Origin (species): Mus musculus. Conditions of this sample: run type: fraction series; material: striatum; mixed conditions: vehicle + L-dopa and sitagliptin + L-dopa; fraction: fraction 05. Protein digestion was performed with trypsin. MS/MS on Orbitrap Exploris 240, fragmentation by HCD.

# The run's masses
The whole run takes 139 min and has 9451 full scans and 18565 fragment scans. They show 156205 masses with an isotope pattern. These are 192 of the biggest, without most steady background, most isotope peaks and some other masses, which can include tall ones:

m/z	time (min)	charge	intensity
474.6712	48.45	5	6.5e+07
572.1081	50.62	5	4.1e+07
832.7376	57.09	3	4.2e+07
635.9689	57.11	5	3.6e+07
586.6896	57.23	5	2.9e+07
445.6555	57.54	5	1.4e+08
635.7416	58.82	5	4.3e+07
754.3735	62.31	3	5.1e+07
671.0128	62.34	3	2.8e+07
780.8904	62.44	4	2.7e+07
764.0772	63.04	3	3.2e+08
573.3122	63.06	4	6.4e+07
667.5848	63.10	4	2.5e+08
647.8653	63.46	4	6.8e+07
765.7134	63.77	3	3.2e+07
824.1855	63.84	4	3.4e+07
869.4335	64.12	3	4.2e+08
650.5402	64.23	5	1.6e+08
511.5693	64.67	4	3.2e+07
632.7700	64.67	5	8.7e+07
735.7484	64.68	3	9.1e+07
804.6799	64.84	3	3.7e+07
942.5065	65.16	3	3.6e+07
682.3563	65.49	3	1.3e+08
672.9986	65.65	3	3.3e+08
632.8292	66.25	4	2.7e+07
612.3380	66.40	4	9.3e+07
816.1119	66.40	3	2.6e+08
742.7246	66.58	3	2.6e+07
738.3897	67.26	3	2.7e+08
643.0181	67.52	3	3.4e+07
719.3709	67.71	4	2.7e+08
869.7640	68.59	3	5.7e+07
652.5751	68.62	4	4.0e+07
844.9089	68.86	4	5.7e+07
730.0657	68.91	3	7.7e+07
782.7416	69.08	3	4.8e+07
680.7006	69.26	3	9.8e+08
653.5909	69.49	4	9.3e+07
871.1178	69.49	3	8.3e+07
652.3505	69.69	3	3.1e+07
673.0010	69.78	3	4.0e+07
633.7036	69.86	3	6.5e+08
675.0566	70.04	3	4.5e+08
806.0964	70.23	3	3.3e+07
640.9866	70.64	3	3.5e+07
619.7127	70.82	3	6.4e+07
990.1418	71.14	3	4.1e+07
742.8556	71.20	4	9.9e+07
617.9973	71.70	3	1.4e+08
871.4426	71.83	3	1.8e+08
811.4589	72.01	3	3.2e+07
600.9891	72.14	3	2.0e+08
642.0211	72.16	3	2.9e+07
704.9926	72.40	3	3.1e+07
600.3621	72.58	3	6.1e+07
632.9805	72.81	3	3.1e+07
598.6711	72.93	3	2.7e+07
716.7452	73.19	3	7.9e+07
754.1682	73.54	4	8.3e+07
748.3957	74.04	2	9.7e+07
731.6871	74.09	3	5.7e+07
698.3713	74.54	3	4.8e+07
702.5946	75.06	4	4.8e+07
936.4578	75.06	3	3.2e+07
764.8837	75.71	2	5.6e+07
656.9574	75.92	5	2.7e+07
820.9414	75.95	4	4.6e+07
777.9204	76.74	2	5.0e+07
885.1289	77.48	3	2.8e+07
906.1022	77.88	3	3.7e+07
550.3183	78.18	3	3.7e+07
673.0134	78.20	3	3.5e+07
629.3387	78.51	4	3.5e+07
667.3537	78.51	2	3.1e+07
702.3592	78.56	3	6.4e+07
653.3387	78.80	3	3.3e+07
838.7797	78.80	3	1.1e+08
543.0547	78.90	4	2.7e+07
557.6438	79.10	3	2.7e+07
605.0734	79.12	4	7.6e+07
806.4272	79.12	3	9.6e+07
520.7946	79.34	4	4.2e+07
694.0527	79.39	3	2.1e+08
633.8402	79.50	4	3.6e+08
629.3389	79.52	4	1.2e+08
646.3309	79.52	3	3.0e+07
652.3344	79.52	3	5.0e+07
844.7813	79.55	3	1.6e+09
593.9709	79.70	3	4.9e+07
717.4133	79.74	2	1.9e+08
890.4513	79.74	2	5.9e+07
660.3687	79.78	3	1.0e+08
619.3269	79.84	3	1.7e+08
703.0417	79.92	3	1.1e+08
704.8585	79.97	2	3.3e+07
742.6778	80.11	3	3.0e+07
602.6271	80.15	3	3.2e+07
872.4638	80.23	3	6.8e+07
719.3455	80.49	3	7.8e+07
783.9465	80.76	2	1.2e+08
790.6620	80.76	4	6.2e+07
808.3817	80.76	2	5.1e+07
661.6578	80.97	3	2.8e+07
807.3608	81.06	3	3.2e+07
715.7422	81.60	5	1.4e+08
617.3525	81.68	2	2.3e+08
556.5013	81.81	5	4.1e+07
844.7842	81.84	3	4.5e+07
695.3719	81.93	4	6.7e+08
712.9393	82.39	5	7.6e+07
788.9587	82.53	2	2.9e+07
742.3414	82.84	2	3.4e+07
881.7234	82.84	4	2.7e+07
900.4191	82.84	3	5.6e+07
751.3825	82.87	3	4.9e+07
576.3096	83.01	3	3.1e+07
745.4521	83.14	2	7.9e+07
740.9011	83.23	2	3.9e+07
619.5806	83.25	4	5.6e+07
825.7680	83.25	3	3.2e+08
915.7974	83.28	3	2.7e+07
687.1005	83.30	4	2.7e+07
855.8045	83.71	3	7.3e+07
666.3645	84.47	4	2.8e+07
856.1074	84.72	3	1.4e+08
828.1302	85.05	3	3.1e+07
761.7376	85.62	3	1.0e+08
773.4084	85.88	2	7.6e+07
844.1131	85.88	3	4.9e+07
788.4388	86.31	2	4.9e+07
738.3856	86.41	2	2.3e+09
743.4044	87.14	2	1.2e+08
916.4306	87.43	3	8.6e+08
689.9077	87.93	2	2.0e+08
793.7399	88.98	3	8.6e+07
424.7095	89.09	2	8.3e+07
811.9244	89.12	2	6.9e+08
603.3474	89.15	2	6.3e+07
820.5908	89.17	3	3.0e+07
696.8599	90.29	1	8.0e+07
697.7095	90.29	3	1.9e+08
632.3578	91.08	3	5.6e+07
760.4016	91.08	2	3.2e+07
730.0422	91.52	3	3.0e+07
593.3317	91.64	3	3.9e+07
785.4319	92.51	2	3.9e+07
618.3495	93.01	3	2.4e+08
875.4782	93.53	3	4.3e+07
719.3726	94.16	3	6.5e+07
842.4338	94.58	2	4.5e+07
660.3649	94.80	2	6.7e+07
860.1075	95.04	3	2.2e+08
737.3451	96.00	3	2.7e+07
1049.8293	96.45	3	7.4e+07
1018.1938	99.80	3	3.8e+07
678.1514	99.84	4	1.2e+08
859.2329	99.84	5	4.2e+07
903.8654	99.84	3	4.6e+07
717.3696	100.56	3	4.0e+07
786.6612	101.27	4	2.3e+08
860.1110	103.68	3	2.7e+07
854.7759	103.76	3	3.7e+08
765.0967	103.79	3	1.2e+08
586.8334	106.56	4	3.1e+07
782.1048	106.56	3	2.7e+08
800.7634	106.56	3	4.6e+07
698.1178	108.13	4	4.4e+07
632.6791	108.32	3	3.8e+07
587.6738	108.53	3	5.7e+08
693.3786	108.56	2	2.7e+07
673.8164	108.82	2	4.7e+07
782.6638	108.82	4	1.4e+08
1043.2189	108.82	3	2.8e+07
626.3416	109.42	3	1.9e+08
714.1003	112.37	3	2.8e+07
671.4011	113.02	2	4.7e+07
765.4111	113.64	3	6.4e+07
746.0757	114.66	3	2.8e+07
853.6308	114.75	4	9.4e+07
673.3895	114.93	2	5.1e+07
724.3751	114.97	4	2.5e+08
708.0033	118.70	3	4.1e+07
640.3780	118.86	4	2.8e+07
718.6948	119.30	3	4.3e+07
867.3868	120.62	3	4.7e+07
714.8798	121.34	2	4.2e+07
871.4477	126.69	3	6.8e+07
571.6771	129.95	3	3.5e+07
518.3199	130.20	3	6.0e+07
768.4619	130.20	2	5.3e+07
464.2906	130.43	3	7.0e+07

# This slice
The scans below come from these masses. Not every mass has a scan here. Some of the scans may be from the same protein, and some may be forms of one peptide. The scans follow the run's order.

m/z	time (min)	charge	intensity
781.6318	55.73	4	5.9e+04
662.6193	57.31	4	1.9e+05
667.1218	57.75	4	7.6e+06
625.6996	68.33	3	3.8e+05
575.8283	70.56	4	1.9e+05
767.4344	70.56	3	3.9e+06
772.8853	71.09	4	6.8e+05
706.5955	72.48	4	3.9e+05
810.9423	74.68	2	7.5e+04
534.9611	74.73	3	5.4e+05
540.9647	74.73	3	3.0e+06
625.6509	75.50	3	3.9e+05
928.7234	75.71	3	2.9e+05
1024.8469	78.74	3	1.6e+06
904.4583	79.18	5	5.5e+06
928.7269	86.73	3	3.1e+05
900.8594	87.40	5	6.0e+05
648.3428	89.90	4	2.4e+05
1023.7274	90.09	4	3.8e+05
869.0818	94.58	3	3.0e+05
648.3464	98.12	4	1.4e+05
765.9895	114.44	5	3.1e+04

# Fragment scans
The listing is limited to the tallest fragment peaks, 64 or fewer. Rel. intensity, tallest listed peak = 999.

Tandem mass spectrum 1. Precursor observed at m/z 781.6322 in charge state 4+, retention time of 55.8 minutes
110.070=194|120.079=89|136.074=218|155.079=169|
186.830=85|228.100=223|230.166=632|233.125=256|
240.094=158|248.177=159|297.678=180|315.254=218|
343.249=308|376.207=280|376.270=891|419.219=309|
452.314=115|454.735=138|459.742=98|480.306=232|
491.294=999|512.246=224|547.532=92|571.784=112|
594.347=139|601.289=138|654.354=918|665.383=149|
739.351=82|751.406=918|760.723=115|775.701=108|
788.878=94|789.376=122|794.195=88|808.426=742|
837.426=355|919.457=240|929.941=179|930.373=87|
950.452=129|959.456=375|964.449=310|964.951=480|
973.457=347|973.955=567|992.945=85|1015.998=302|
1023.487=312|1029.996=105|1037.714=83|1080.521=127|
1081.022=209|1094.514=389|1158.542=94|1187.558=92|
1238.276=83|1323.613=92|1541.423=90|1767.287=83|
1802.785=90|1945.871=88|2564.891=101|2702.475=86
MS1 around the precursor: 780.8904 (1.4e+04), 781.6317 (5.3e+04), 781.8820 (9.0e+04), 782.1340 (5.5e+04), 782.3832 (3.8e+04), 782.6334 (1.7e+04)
Peak annotations: 376.270 y1 | 491.294 y2 | 654.354 y3 | 751.406 y4 | 376.207 y4^2+ | 808.426 y5 | 739.351 y18^3+ | 343.249 b1 | 480.306 b2 | 594.347 b4 | 297.678 b4^2+ | 665.383 b5 | 837.426 b7 | 419.219 b7^2+ | 454.735 b8^2+ | 1023.487 b9 | 512.246 b9^2+ | 788.878 b13^2+ | 601.289 b16^3+ | 929.941 b17^2+ | 973.457 b18^2+ | 1029.996 b19^2+ | 1094.514 b20^2+ | 1158.542 b21^2+ | 919.457 y6-NH3 | 459.742 y6-H2O^2+ | 964.449 b18-H2O^2+ | 964.951 b18-NH3^2+ | 315.254 a1 | 452.314 a2 | 155.079 internal GP | 110.070 immonium H | 120.079 immonium F | 136.074 immonium Y | 230.166 tag ion | 789.376 b13^2+ isotope | 973.955 b18^2+ isotope
Interpretation: (tmt)-LHGGAGDADFSYRGPAGSIEQGPYDK(tmt)
How sure: 99%
Source protein: Chloride channel CLIC-like protein 1 (Clcc1, Q99LI2)

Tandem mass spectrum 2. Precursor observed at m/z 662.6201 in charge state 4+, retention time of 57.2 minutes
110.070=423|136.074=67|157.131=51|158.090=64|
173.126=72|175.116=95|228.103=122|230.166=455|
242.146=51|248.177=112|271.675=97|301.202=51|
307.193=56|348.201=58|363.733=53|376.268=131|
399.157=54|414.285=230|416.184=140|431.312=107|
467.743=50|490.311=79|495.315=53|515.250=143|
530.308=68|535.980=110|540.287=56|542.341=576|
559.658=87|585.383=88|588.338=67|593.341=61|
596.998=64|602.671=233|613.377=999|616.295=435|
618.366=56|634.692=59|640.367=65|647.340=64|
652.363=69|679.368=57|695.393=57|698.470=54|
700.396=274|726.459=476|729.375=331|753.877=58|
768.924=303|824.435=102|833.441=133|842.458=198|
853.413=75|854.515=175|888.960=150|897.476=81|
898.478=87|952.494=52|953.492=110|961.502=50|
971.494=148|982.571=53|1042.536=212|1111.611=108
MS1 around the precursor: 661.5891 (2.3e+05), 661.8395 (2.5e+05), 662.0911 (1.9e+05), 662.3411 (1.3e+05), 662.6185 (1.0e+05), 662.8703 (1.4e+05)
Peak annotations: 175.116 y1 | 416.184 y4 | 515.250 y5 | 616.295 y6 | 729.375 y7 | 842.458 y8 | 971.494 y9 | 1042.536 y10 | 700.396 y11^2+ | 768.924 y12^2+ | 833.441 y13^2+ | 897.476 y14^2+ | 961.502 y15^2+ | 301.202 b1 | 414.285 b2 | 542.341 b3 | 613.377 b4 | 726.459 b5 | 854.515 b6 | 982.571 b7 | 1111.611 b8 | 535.980 b10^3+ | 559.658 b11^3+ | 602.671 b12^3+ | 640.367 b13^3+ | 158.090 y1-NH3 | 399.157 y4-NH3 | 953.492 y9-H2O | 888.960 y14-NH3^2+ | 952.494 y15-H2O^2+ | 585.383 a4 | 698.470 a5 | 242.146 internal LQ | 495.315 internal HK(tmt) | 695.393 internal EHK(tmt)A | 110.070 immonium H | 230.166 tag ion
Interpretation: (tmt)-ALQALQQEHK(tmt)AEIITVS(-h2o)DGR
How sure: 60%
Other possibilities: (tmt)-ALQALQQEHK(tmt)AEIITVSD(-h2o)GR - 30%
Source protein: Vacuolar protein-sorting-associated protein 25 (Vps25, Q9CQ80)

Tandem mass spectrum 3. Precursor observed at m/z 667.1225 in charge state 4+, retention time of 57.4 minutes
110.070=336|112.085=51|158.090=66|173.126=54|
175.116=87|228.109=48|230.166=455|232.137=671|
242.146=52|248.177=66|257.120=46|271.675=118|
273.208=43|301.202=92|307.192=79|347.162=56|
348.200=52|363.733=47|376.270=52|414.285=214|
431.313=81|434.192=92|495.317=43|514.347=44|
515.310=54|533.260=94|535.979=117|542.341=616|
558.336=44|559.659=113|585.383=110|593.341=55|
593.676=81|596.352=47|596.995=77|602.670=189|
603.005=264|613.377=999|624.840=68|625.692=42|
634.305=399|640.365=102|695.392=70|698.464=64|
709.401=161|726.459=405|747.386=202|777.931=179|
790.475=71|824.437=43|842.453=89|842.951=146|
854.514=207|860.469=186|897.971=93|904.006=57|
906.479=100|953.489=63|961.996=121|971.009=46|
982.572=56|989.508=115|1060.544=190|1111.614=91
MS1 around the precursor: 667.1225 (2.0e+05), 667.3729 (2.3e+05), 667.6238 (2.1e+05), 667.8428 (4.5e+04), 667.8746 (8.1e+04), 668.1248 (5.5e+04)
Peak annotations: 175.116 y1 | 232.137 y2 | 347.162 y3 | 434.192 y4 | 533.260 y5 | 634.305 y6 | 747.386 y7 | 860.469 y8 | 989.508 y9 | 1060.544 y10 | 709.401 y11^2+ | 777.931 y12^2+ | 842.453 y13^2+ | 906.479 y14^2+ | 301.202 b1 | 414.285 b2 | 542.341 b3 | 613.377 b4 | 726.459 b5 | 854.514 b6 | 982.572 b7 | 1111.614 b8 | 624.840 b9^2+ | 535.979 b10^3+ | 559.659 b11^3+ | 602.670 b12^3+ | 640.365 b13^3+ | 158.090 y1-NH3 | 897.971 y14-NH3^2+ | 961.996 y15-NH3^2+ | 596.352 b4-NH3 | 273.208 a1 | 514.347 a3 | 585.383 a4 | 698.464 a5 | 242.146 internal LQ | 257.120 internal QQ | 495.317 internal HK(tmt) | 558.336 internal K(tmt)AE | 695.392 internal EHK(tmt)A | 110.070 immonium H | 112.085 immonium R-NH3 | 230.166 tag ion | 603.005 b12^3+ isotope | 842.951 y13^2+ isotope
Interpretation: (tmt)-ALQALQQEHK(tmt)AEIITVSDGR
How sure: 99%
Source protein: Vacuolar protein-sorting-associated protein 25 (Vps25, Q9CQ80)

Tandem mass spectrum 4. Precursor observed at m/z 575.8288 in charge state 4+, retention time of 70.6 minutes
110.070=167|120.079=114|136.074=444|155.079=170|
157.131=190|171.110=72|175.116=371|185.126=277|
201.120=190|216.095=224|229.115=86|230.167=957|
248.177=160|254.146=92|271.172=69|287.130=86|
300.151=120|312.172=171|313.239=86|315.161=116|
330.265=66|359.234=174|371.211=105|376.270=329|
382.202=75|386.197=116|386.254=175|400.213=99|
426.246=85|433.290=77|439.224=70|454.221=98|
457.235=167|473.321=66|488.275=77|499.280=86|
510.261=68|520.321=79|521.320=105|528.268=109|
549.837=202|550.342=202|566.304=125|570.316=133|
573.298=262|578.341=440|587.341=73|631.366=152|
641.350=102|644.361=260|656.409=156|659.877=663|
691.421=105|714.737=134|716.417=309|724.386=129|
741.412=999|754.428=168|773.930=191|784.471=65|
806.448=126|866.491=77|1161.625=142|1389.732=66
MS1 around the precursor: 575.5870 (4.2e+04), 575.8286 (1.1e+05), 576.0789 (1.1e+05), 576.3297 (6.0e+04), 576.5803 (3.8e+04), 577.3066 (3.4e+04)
Peak annotations: 175.116 y1 | 359.234 y3 | 488.275 y4 | 587.341 y5 | 644.361 y6 | 741.412 y7 | 371.211 y7^2+ | 549.837 y8^2+ | 631.366 y9^2+ | 659.877 y10^2+ | 716.417 y11^2+ | 773.930 y12^2+ | 185.126 b2 | 400.213 b4 | 499.280 b5 | 570.316 b6 | 641.350 b7 | 754.428 b8 | 271.172 y2-NH3 | 724.386 y7-NH3 | 254.146 b3-H2O | 382.202 b4-H2O | 157.131 a2 | 155.079 internal PG | 171.110 internal VA | 201.120 internal LD-CO | 216.095 internal SQ | 229.115 internal LD | 287.130 internal ASQ | 300.151 internal ALD | 315.161 internal SQV | 386.197 internal ASQV | 454.221 internal PGVEA | 521.320 internal YK(tmt) | 578.341 internal GYK(tmt) | 691.421 internal LGYK(tmt) | 136.074 immonium Y | 230.167 tag ion | 550.342 y8^2+ isotope
Interpretation: IASQVAALDLGYK(tmt)PGVEAIR
How sure: 99%
Source protein: NADH-ubiquinone oxidoreductase 75 kDa subunit, mitochondrial (Ndufs1, Q91VD9)

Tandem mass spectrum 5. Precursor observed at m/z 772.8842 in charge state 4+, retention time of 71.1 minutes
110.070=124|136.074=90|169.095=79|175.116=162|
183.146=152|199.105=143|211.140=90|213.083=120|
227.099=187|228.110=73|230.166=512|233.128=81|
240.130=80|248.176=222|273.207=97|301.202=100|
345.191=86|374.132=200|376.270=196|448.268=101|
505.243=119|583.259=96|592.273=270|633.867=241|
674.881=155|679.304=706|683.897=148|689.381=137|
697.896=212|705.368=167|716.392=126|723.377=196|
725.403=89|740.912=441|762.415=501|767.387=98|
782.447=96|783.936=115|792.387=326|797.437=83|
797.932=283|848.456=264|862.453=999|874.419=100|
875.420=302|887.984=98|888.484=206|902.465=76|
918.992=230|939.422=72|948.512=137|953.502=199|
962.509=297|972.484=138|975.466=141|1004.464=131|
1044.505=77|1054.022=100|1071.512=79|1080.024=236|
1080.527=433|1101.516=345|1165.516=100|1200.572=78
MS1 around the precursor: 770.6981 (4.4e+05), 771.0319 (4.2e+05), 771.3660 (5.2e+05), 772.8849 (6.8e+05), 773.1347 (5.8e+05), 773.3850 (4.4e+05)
Peak annotations: 175.116 y1 | 505.243 y4 | 592.273 y5 | 679.304 y6 | 792.387 y7 | 939.422 y8 | 1165.516 y10 | 583.259 y10^2+ | 301.202 b1 | 448.268 b2 | 723.377 b5 | 633.867 b8^2+ | 697.896 b9^2+ | 762.415 b10^2+ | 797.932 b11^2+ | 862.453 b12^2+ | 918.992 b13^2+ | 962.509 b14^2+ | 875.420 y8-CH4SO | 1004.464 y9-CH4SO | 1101.516 y10-CH4SO | 705.368 b5-H2O | 689.381 b9-NH3^2+ | 953.502 b14-H2O^2+ | 273.207 a1 | 199.105 internal PE-CO | 227.099 internal PE | 374.132 internal PEM(ox) | 230.166 tag ion
Interpretation: (tmt)-AFSTSVSK(tmt)QEAELSPEM(ox)ISSGSWR
How sure: 99%
Source protein: Phenylalanine--tRNA ligase alpha subunit (Farsa, Q8C0C7)

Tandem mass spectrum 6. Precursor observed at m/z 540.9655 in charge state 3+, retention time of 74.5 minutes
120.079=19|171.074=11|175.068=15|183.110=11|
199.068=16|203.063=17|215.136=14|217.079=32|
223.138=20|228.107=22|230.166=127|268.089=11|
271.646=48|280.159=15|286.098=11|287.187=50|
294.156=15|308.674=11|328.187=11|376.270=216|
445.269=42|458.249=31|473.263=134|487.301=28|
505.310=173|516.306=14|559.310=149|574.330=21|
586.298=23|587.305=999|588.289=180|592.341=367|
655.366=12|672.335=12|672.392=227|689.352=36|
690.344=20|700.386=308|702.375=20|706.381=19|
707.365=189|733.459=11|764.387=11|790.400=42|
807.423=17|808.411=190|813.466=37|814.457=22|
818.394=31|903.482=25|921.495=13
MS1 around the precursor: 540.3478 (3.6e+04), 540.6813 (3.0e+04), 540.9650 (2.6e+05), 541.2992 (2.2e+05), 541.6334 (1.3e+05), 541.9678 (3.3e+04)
Peak annotations: 376.270 y1 | 505.310 y2 | 592.341 y3 | 707.365 y4 | 808.411 y5 | 921.495 y6 | 287.187 b1 | 473.263 b2 | 587.305 b3 | 700.386 b4 | 813.466 b5 | 487.301 y2-H2O | 574.330 y3-H2O | 689.352 y4-H2O | 690.344 y4-NH3 | 790.400 y5-H2O | 903.482 y6-H2O | 445.269 a2 | 559.310 a3 | 672.392 a4 | 175.068 internal N(deam)S-CO | 199.068 internal TN(deam)-H2O | 203.063 internal N(deam)S | 215.136 internal LT | 217.079 internal TN(deam) | 230.166 tag ion
Interpretation: (tmt)-GWNILTN(deam)SEK(tmt)
How sure: 99%
Source protein: NADH-ubiquinone oxidoreductase 75 kDa subunit, mitochondrial (Ndufs1, Q91VD9)

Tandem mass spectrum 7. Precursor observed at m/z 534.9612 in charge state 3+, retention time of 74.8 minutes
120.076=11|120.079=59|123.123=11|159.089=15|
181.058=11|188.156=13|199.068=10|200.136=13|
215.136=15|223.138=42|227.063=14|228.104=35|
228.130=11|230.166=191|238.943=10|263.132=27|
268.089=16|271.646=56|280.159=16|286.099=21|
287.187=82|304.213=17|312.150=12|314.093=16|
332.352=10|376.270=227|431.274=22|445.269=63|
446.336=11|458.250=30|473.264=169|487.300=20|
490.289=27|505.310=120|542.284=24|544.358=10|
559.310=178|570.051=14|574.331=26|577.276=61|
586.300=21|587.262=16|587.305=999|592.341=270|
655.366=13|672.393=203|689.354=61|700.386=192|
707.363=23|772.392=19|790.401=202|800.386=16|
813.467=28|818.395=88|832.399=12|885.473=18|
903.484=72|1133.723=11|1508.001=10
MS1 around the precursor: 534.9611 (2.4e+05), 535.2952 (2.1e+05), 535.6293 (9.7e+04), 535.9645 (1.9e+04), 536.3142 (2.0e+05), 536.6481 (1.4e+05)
Compared with scan 6, the neutral mass is about 18.01 Da lighter. Shared peaks include that scan's b1, b2, b3, b4, b5, y1, y2 and y3. Shifted by that mass: scan 6's y4 to 689.354, y5 to 790.401, y6 to 903.484.
Peak annotations: 376.270 y1 | 505.310 y2 | 592.341 y3 | 689.354 y4 | 790.401 y5 | 903.484 y6 | 287.187 b1 | 473.264 b2 | 587.305 b3 | 700.386 b4 | 813.467 b5 | 487.300 y2-H2O | 574.331 y3-H2O | 772.392 y5-H2O | 885.473 y6-H2O | 445.269 a2 | 559.310 a3 | 672.393 a4 | 181.058 internal TN(-nh3)-H2O | 199.068 internal TN(-nh3) | 200.136 internal NI-CO | 215.136 internal LT | 228.130 internal NI | 268.089 internal TN(-nh3)S-H2O | 286.099 internal TN(-nh3)S | 312.150 internal LTN(-nh3) | 314.093 internal N(-nh3)SE | 159.089 immonium W | 230.166 tag ion
Interpretation: (tmt)-GWNILTN(-nh3)SEK(tmt)
How sure: 75%
Source protein: NADH-ubiquinone oxidoreductase 75 kDa subunit, mitochondrial (Ndufs1, Q91VD9), if the peptide is right

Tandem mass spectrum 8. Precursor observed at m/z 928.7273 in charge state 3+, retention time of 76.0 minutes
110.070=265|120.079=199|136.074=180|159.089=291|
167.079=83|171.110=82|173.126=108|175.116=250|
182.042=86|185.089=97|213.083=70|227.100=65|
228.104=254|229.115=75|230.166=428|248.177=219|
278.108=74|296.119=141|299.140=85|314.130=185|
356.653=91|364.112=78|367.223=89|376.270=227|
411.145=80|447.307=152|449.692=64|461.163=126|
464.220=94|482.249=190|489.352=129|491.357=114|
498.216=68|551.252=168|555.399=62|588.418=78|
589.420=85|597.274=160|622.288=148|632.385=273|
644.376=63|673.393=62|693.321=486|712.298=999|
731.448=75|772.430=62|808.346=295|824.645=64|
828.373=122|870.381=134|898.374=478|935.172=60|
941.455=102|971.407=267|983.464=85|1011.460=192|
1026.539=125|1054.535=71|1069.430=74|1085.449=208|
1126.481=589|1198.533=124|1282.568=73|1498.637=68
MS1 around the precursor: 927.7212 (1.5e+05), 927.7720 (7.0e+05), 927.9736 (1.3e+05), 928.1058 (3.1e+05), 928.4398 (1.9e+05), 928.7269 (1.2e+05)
Peak annotations: 175.116 y1 | 464.220 y4 | 551.252 y5 | 622.288 y6 | 693.321 y7 | 808.346 y8 | 971.407 y9 | 1085.449 y10 | 1198.533 y11 | 367.223 b1 | 482.249 b2 | 597.274 b3 | 299.140 b3^2+ | 712.298 b4 | 356.653 b4^2+ | 898.374 b5 | 449.692 b5^2+ | 1011.460 b6 | 1126.481 b7 | 870.381 a5 | 983.464 a6 | 185.089 internal DP-CO | 213.083 internal DP | 229.115 internal ID | 278.108 internal NY | 296.119 internal DPT-H2O | 314.130 internal DPT | 364.112 internal TDM(ox) | 461.163 internal PTDM(ox) | 110.070 immonium H | 136.074 immonium Y | 159.089 immonium W | 230.166 tag ion
Interpretation: (tmt)-HDDDWIDPTDM(ox)LNYDAASGTMR
How sure: 98%
Source protein: Chloride channel CLIC-like protein 1 (Clcc1, Q99LI2)

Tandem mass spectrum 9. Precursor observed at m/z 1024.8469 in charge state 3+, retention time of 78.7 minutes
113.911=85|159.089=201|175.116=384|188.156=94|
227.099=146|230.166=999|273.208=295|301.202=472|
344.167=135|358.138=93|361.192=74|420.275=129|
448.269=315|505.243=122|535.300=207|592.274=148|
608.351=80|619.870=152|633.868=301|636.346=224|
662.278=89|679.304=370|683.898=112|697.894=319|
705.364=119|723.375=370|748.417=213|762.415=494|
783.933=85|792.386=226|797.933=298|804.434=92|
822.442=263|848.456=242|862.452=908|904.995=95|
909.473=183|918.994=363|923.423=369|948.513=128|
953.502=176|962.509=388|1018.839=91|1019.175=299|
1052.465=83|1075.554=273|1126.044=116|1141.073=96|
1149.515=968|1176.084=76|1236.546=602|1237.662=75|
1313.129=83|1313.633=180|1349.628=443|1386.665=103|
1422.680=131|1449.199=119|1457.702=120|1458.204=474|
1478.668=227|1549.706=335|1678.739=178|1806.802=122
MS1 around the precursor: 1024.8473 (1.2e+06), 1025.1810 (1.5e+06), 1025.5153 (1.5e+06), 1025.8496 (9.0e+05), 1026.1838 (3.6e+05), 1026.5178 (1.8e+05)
Compared with scan 5, the neutral mass is about 15.99 Da lighter. The peaks in common include scan 5's b12^2+, b13^2+, b14^2+, y1, y4, y5, y6 and y7. Shifted by that mass: that scan's y8 to 923.423, y10 to 1149.515.
Peak annotations: 175.116 y1 | 361.192 y2 | 505.243 y4 | 592.274 y5 | 679.304 y6 | 792.386 y7 | 923.423 y8 | 1052.465 y9 | 1149.515 y10 | 1236.546 y11 | 1349.628 y12 | 1478.668 y13 | 1549.706 y14 | 1678.739 y15 | 1806.802 y16 | 1126.044 y18^2+ | 1313.129 y22^2+ | 1386.665 y23^2+ | 301.202 b1 | 448.269 b2 | 535.300 b3 | 636.346 b4 | 723.375 b5 | 822.442 b6 | 909.473 b7 | 633.868 b8^2+ | 697.894 b9^2+ | 762.415 b10^2+ | 797.933 b11^2+ | 862.452 b12^2+ | 918.994 b13^2+ | 962.509 b14^2+ | 1075.554 b16^2+ | 1141.073 b17^2+ | 344.167 y2-NH3 | 662.278 y6-NH3 | 705.364 b5-H2O | 804.434 b6-H2O | 953.502 b14-H2O^2+ | 273.208 a1 | 420.275 a2 | 608.351 a4 | 1018.839 parent-H2O^3+ | 1019.175 parent-NH3^3+ | 227.099 internal PE | 358.138 internal PEM | 159.089 immonium W | 230.166 tag ion | 1313.633 y22^2+ isotope
Interpretation: (tmt)-AFSTSVSK(tmt)QEAELSPEMISSGSWR
How sure: 99%
Source protein: Phenylalanine--tRNA ligase alpha subunit (Farsa, Q8C0C7)

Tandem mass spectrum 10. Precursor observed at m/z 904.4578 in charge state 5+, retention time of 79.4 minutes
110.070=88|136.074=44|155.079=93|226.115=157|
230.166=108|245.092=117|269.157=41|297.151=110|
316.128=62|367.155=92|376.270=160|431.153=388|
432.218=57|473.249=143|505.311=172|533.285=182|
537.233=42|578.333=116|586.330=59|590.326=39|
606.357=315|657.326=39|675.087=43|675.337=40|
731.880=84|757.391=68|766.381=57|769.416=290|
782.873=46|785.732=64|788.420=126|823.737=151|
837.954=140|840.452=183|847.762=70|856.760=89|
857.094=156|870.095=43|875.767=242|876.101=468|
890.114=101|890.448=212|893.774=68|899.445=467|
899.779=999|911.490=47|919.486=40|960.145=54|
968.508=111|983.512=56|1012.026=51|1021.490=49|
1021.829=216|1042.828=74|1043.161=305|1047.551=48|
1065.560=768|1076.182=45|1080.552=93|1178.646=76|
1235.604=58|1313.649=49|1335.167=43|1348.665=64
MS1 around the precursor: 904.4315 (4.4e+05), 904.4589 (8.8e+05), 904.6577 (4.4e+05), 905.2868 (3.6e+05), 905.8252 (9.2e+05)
Peak annotations: 376.270 y1 | 505.311 y2 | 606.357 y3 | 769.416 y4 | 840.452 y5 | 911.490 y6 | 968.508 y7 | 1065.560 y8 | 533.285 y8^2+ | 1178.646 y9 | 893.774 y24^3+ | 473.249 b2 | 586.330 b3 | 578.333 b6^2+ | 731.880 b8^2+ | 788.420 b9^2+ | 837.954 b10^2+ | 919.486 b11^2+ | 983.512 b12^2+ | 1012.026 b13^2+ | 1080.552 b14^2+ | 823.737 b17^3+ | 856.760 b18^3+ | 875.767 b19^3+ | 1348.665 b20^2+ | 899.445 b20^3+ | 1042.828 b24^3+ | 1047.551 y8-H2O | 155.079 internal PG | 226.115 internal GAP | 245.092 internal PM(ox) | 297.151 internal PGAA | 316.128 internal APM(ox) | 431.153 internal PM(ox)AD | 110.070 immonium H | 136.074 immonium Y | 230.166 tag ion | 857.094 b18^3+ isotope | 876.101 b19^3+ isotope | 899.779 b20^3+ isotope | 1043.161 b24^3+ isotope
Interpretation: (tmt)-QDLPK(tmt)DC(cam)FIVYQGHHGDVGAPM(ox)ADVILPGAAYTEK(tmt) picked at isotope +2
How sure: 95%
Source protein: NADH-ubiquinone oxidoreductase 75 kDa subunit, mitochondrial (Ndufs1, Q91VD9)

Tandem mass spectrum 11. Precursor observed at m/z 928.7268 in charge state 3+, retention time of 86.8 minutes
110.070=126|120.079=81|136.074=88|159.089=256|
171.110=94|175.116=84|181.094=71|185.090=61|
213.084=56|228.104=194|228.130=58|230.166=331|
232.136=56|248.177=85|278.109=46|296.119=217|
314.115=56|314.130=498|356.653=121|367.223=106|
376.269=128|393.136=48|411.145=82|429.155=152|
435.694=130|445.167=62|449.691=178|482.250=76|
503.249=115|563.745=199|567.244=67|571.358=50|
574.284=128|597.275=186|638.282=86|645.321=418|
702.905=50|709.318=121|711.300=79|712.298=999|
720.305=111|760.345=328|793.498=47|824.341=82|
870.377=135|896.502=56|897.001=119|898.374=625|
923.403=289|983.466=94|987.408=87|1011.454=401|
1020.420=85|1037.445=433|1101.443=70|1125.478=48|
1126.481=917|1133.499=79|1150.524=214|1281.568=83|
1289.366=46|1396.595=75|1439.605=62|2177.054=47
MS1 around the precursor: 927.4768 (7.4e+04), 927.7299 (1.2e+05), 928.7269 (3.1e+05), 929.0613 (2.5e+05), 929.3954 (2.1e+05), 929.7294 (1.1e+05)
Same precursor as scan 8, but 11 min later. A modification may sit on another residue here, which would move the fragments between the two sites. Recurring here: scan 8's b3, b4, b4^2+, b5, b5^2+, b6, b7 and y1.
Peak annotations: 175.116 y1 | 567.244 y5 | 638.282 y6 | 709.318 y7 | 824.341 y8 | 987.408 y9 | 1101.443 y10 | 367.223 b1 | 482.250 b2 | 597.275 b3 | 712.298 b4 | 356.653 b4^2+ | 898.374 b5 | 449.691 b5^2+ | 1011.454 b6 | 1126.481 b7 | 563.745 b7^2+ | 1439.605 b10 | 720.305 b10^2+ | 503.249 y5-CH4SO | 574.284 y6-CH4SO | 645.321 y7-CH4SO | 760.345 y8-CH4SO | 923.403 y9-CH4SO | 1037.445 y10-CH4SO | 1150.524 y11-CH4SO | 1281.568 y12-CH4SO | 1396.595 y13-CH4SO | 711.300 b10-H2O^2+ | 870.377 a5 | 983.466 a6 | 185.090 internal DP-CO | 213.084 internal DP | 228.130 internal LN | 278.109 internal NY | 296.119 internal DPT-H2O | 314.130 internal DPT | 393.136 internal NYD | 429.155 internal DPTD | 445.167 internal PTDM | 110.070 immonium H | 136.074 immonium Y | 159.089 immonium W | 230.166 tag ion
Interpretation: (tmt)-HDDDWIDPTDMLNYDAASGTM(ox)R
How sure: 99%
Source protein: Chloride channel CLIC-like protein 1 (Clcc1, Q99LI2)

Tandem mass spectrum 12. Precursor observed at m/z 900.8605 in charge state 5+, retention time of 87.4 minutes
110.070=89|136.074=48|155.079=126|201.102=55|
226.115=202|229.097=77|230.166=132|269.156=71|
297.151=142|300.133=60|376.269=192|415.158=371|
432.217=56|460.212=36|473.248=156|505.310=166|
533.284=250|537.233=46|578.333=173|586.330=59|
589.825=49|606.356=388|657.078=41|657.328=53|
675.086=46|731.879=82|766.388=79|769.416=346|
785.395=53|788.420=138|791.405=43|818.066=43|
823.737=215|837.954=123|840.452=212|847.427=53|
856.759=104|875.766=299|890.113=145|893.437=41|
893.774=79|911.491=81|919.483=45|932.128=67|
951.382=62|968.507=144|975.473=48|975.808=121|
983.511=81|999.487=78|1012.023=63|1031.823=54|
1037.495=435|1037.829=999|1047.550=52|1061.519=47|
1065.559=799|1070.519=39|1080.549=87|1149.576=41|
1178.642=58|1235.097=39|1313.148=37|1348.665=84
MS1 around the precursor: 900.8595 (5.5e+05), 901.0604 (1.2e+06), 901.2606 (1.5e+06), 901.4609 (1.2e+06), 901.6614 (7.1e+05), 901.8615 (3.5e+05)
Peak annotations: 376.269 y1 | 505.310 y2 | 606.356 y3 | 769.416 y4 | 840.452 y5 | 911.491 y6 | 968.507 y7 | 1065.559 y8 | 533.284 y8^2+ | 1178.642 y9 | 589.825 y9^2+ | 975.808 y26^3+ | 473.248 b2 | 586.330 b3 | 578.333 b6^2+ | 731.879 b8^2+ | 788.420 b9^2+ | 837.954 b10^2+ | 919.483 b11^2+ | 983.511 b12^2+ | 1012.023 b13^2+ | 1080.549 b14^2+ | 766.388 b15^3+ | 785.395 b16^3+ | 1235.097 b17^2+ | 823.737 b17^3+ | 856.759 b18^3+ | 1313.148 b19^2+ | 875.766 b19^3+ | 1348.665 b20^2+ | 975.473 b22^3+ | 1037.495 b24^3+ | 1070.519 b25^3+ | 1047.550 y8-H2O | 155.079 internal PG | 201.102 internal PM-CO | 226.115 internal GAP | 229.097 internal PM | 297.151 internal PGAA | 300.133 internal APM | 415.158 internal PMAD | 460.212 internal PGAAY | 110.070 immonium H | 136.074 immonium Y | 230.166 tag ion | 1037.829 b24^3+ isotope
Interpretation: (tmt)-QDLPK(tmt)DC(cam)FIVYQGHHGDVGAPMADVILPGAAYTEK(tmt)
How sure: 99%
Source protein: NADH-ubiquinone oxidoreductase 75 kDa subunit, mitochondrial (Ndufs1, Q91VD9)

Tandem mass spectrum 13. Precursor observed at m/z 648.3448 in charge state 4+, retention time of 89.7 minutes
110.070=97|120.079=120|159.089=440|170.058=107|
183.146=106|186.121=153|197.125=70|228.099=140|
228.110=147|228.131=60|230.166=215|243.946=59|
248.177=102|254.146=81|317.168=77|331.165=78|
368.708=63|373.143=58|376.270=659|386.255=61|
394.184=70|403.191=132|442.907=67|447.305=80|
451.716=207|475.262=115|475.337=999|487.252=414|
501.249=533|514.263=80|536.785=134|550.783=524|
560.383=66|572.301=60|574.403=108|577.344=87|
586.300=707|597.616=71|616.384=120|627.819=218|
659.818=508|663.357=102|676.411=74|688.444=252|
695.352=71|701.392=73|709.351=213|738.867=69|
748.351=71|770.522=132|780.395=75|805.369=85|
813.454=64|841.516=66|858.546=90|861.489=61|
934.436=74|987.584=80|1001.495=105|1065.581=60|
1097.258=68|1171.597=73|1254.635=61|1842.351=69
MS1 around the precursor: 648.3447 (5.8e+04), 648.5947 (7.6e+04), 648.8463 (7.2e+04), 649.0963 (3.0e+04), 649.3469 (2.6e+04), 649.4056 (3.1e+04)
Peak annotations: 376.270 y1 | 475.337 y2 | 574.403 y3 | 688.444 y4 | 858.546 y6 | 987.584 y7 | 331.165 b3^2+ | 748.351 b4 | 805.369 b5 | 403.191 b5^2+ | 451.716 b6^2+ | 1001.495 b7 | 501.249 b7^2+ | 550.783 b8^2+ | 1171.597 b9 | 586.300 b9^2+ | 659.818 b10^2+ | 709.351 b11^2+ | 841.516 y6-NH3 | 394.184 b5-H2O^2+ | 1254.635 b10-CH4SO | 197.125 internal PV | 228.131 internal LN | 254.146 internal GPV | 373.143 internal WEG | 514.263 internal PVVAM(ox) | 110.070 immonium H | 159.089 immonium W | 230.166 tag ion
Interpretation: (tmt)-YMHSGPVVAM(ox)VWEGLNVVK(tmt)
How sure: 99%
Source protein: Nucleoside diphosphate kinase A (Nme1, P15532)

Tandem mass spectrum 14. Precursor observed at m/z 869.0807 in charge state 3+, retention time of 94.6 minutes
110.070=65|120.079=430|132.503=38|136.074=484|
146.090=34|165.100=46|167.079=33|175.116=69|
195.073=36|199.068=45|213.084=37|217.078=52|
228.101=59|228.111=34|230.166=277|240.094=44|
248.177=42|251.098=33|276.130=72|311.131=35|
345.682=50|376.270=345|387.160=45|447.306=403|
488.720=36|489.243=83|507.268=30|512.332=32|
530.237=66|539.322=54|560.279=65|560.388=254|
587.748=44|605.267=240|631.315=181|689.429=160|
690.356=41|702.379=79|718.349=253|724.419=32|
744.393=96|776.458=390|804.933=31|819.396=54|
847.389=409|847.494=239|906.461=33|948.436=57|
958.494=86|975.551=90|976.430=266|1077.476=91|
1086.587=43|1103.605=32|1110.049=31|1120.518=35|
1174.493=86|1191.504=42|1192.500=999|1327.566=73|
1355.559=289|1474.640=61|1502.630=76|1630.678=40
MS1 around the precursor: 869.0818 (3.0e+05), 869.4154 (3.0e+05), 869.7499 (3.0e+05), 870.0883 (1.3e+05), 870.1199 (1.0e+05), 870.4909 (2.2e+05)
Peak annotations: 376.270 y1 | 447.306 y2 | 560.388 y3 | 689.429 y4 | 776.458 y5 | 847.494 y6 | 975.551 y7 | 1103.605 y8 | 1192.500 b8 | 1355.559 b9 | 1502.630 b10 | 1630.678 b11 | 1086.587 y8-NH3 | 605.267 b3-H2O | 718.349 b4-H2O | 847.389 b5-H2O | 976.430 b6-H2O | 1077.476 b7-H2O | 1174.493 b8-H2O | 1327.566 a9 | 1474.640 a10 | 199.068 internal TN(-nh3) | 217.078 internal SE | 276.130 internal FQ | 311.131 internal YF | 120.079 immonium F | 136.074 immonium Y | 230.166 tag ion
Interpretation: (tmt)-YDDIEETN(-nh3)YFQQASELAK(tmt)
How sure: 75%
Source protein: NADH-ubiquinone oxidoreductase 75 kDa subunit, mitochondrial (Ndufs1, Q91VD9), if the peptide is right

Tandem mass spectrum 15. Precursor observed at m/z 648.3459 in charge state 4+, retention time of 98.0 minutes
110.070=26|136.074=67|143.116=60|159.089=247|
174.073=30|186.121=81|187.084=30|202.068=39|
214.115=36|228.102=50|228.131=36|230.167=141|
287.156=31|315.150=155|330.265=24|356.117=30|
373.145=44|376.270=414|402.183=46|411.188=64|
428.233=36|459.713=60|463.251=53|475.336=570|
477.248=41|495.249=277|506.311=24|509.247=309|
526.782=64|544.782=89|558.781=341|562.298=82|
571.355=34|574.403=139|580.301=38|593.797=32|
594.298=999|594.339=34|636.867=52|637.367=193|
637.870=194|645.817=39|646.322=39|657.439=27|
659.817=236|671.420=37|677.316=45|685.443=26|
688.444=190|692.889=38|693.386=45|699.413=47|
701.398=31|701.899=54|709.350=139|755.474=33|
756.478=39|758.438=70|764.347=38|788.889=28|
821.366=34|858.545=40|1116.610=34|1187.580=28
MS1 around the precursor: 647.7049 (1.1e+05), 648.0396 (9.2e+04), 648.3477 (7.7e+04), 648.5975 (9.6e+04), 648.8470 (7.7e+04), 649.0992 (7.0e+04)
Same precursor as scan 13, but 8 min later. A modification may sit on another residue here, which would move the fragments between the two sites. The peaks in common include scan 13's b10^2+, b11^2+, y1, y2, y3, y4 and y6.
Peak annotations: 376.270 y1 | 475.336 y2 | 574.403 y3 | 688.444 y4 | 858.545 y6 | 636.867 y9^2+ | 677.316 b3 | 764.347 b4 | 821.366 b5 | 411.188 b5^2+ | 459.713 b6^2+ | 509.247 b7^2+ | 558.781 b8^2+ | 1187.580 b9 | 594.298 b9^2+ | 659.817 b10^2+ | 709.350 b11^2+ | 671.420 y4-NH3 | 693.386 y10-H2O^2+ | 402.183 b5-H2O^2+ | 186.121 internal NV-CO | 214.115 internal NV | 228.131 internal LN | 373.145 internal WEG | 110.070 immonium H | 136.074 immonium Y | 159.089 immonium W | 230.167 tag ion
Interpretation: (tmt)-YM(ox)HSGPVVAMVWEGLNVVK(tmt)
How sure: 99%
Source protein: Nucleoside diphosphate kinase A (Nme1, P15532)

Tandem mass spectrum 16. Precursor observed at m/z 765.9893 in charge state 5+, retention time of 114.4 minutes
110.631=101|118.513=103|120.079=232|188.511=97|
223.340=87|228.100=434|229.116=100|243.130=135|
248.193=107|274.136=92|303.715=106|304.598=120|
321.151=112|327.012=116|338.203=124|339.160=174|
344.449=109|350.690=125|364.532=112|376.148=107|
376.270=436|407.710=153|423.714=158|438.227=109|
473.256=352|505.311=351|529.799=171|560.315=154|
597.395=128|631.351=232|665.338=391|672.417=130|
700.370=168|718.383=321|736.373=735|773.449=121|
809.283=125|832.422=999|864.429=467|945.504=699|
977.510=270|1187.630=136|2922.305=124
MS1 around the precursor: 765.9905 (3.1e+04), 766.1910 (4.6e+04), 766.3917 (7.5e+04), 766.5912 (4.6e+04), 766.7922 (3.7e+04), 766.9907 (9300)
Peak annotations: 376.270 y1 | 505.311 y2 | 665.338 y3 | 736.373 y4 | 864.429 y5 | 977.510 y6 | 560.315 b4 | 631.351 b5 | 718.383 b6 | 832.422 b7 | 945.504 b8 | 1187.630 b10 | 423.714 y5-H2O^2+ | 700.370 b6-H2O | 229.116 internal EV | 243.130 internal IE | 376.148 internal M(ox)VE | 120.079 immonium F
Interpretation: (tmt)-TGTAASNLIEVFVDGQSVM(ox)VEPGTTVLQAC(cam)EK(tmt)
How sure: 65%
Other possibilities: (tmt)-TGTAASNLIEVFVDGQSVMVEP(ox)GTTVLQAC(cam)EK(tmt) - 25%
Source protein: NADH-ubiquinone oxidoreductase 75 kDa subunit, mitochondrial (Ndufs1, Q91VD9)

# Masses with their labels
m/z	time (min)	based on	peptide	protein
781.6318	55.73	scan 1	(tmt)-LHGGAGDADFSYRGPAGSIEQGPYDK(tmt)	Clcc1
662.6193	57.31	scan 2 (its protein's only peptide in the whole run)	(tmt)-ALQALQQEHK(tmt)AEIITVS(-h2o)DGR (site uncertain)	Vps25 (rests on one peptide)
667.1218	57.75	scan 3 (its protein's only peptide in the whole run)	(tmt)-ALQALQQEHK(tmt)AEIITVSDGR	Vps25 (rests on one peptide)
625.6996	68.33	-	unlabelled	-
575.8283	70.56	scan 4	IASQVAALDLGYK(tmt)PGVEAIR	Ndufs1
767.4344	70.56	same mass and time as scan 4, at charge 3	IASQVAALDLGYK(tmt)PGVEAIR	Ndufs1
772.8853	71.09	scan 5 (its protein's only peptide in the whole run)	(tmt)-AFSTSVSK(tmt)QEAELSPEM(ox)ISSGSWR	Farsa (rests on one peptide)
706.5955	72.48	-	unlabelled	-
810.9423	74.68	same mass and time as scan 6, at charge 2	(tmt)-GWNILTN(deam)SEK(tmt)	Ndufs1
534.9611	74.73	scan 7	(tmt)-GWNILTN(-nh3)SEK(tmt) (uncertain)	Ndufs1, if the peptide is right
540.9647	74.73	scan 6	(tmt)-GWNILTN(deam)SEK(tmt)	Ndufs1
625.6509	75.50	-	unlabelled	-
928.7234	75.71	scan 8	(tmt)-HDDDWIDPTDM(ox)LNYDAASGTMR	Clcc1
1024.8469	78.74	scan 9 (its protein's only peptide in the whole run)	(tmt)-AFSTSVSK(tmt)QEAELSPEMISSGSWR	Farsa (rests on one peptide)
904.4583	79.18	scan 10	(tmt)-QDLPK(tmt)DC(cam)FIVYQGHHGDVGAPM(ox)ADVILPGAAYTEK(tmt) picked at isotope +2	Ndufs1
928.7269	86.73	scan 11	(tmt)-HDDDWIDPTDMLNYDAASGTM(ox)R	Clcc1
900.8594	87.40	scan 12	(tmt)-QDLPK(tmt)DC(cam)FIVYQGHHGDVGAPMADVILPGAAYTEK(tmt)	Ndufs1
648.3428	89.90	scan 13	(tmt)-YMHSGPVVAM(ox)VWEGLNVVK(tmt)	Nme1
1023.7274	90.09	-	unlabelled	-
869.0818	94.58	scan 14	(tmt)-YDDIEETN(-nh3)YFQQASELAK(tmt) (uncertain)	Ndufs1, if the peptide is right
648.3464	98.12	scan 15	(tmt)-YM(ox)HSGPVVAMVWEGLNVVK(tmt)	Nme1
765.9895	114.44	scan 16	(tmt)-TGTAASNLIEVFVDGQSVM(ox)VEPGTTVLQAC(cam)EK(tmt) (site uncertain)	Ndufs1

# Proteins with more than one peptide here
- Scans 1, 8 and 11: 2 peptides of Chloride channel CLIC-like protein 1 (Clcc1, Q99LI2). These scans cover residues 19-40 and 389-414 of its 539 residues.
- Scans 4, 6, 10, 12 and 16: 4 peptides of NADH-ubiquinone oxidoreductase 75 kDa subunit, mitochondrial (Ndufs1, Q91VD9). These scans cover residues 24-55, 99-108, 519-538 and 558-592 of its 727 residues. Scans 7 and 14 may belong here too.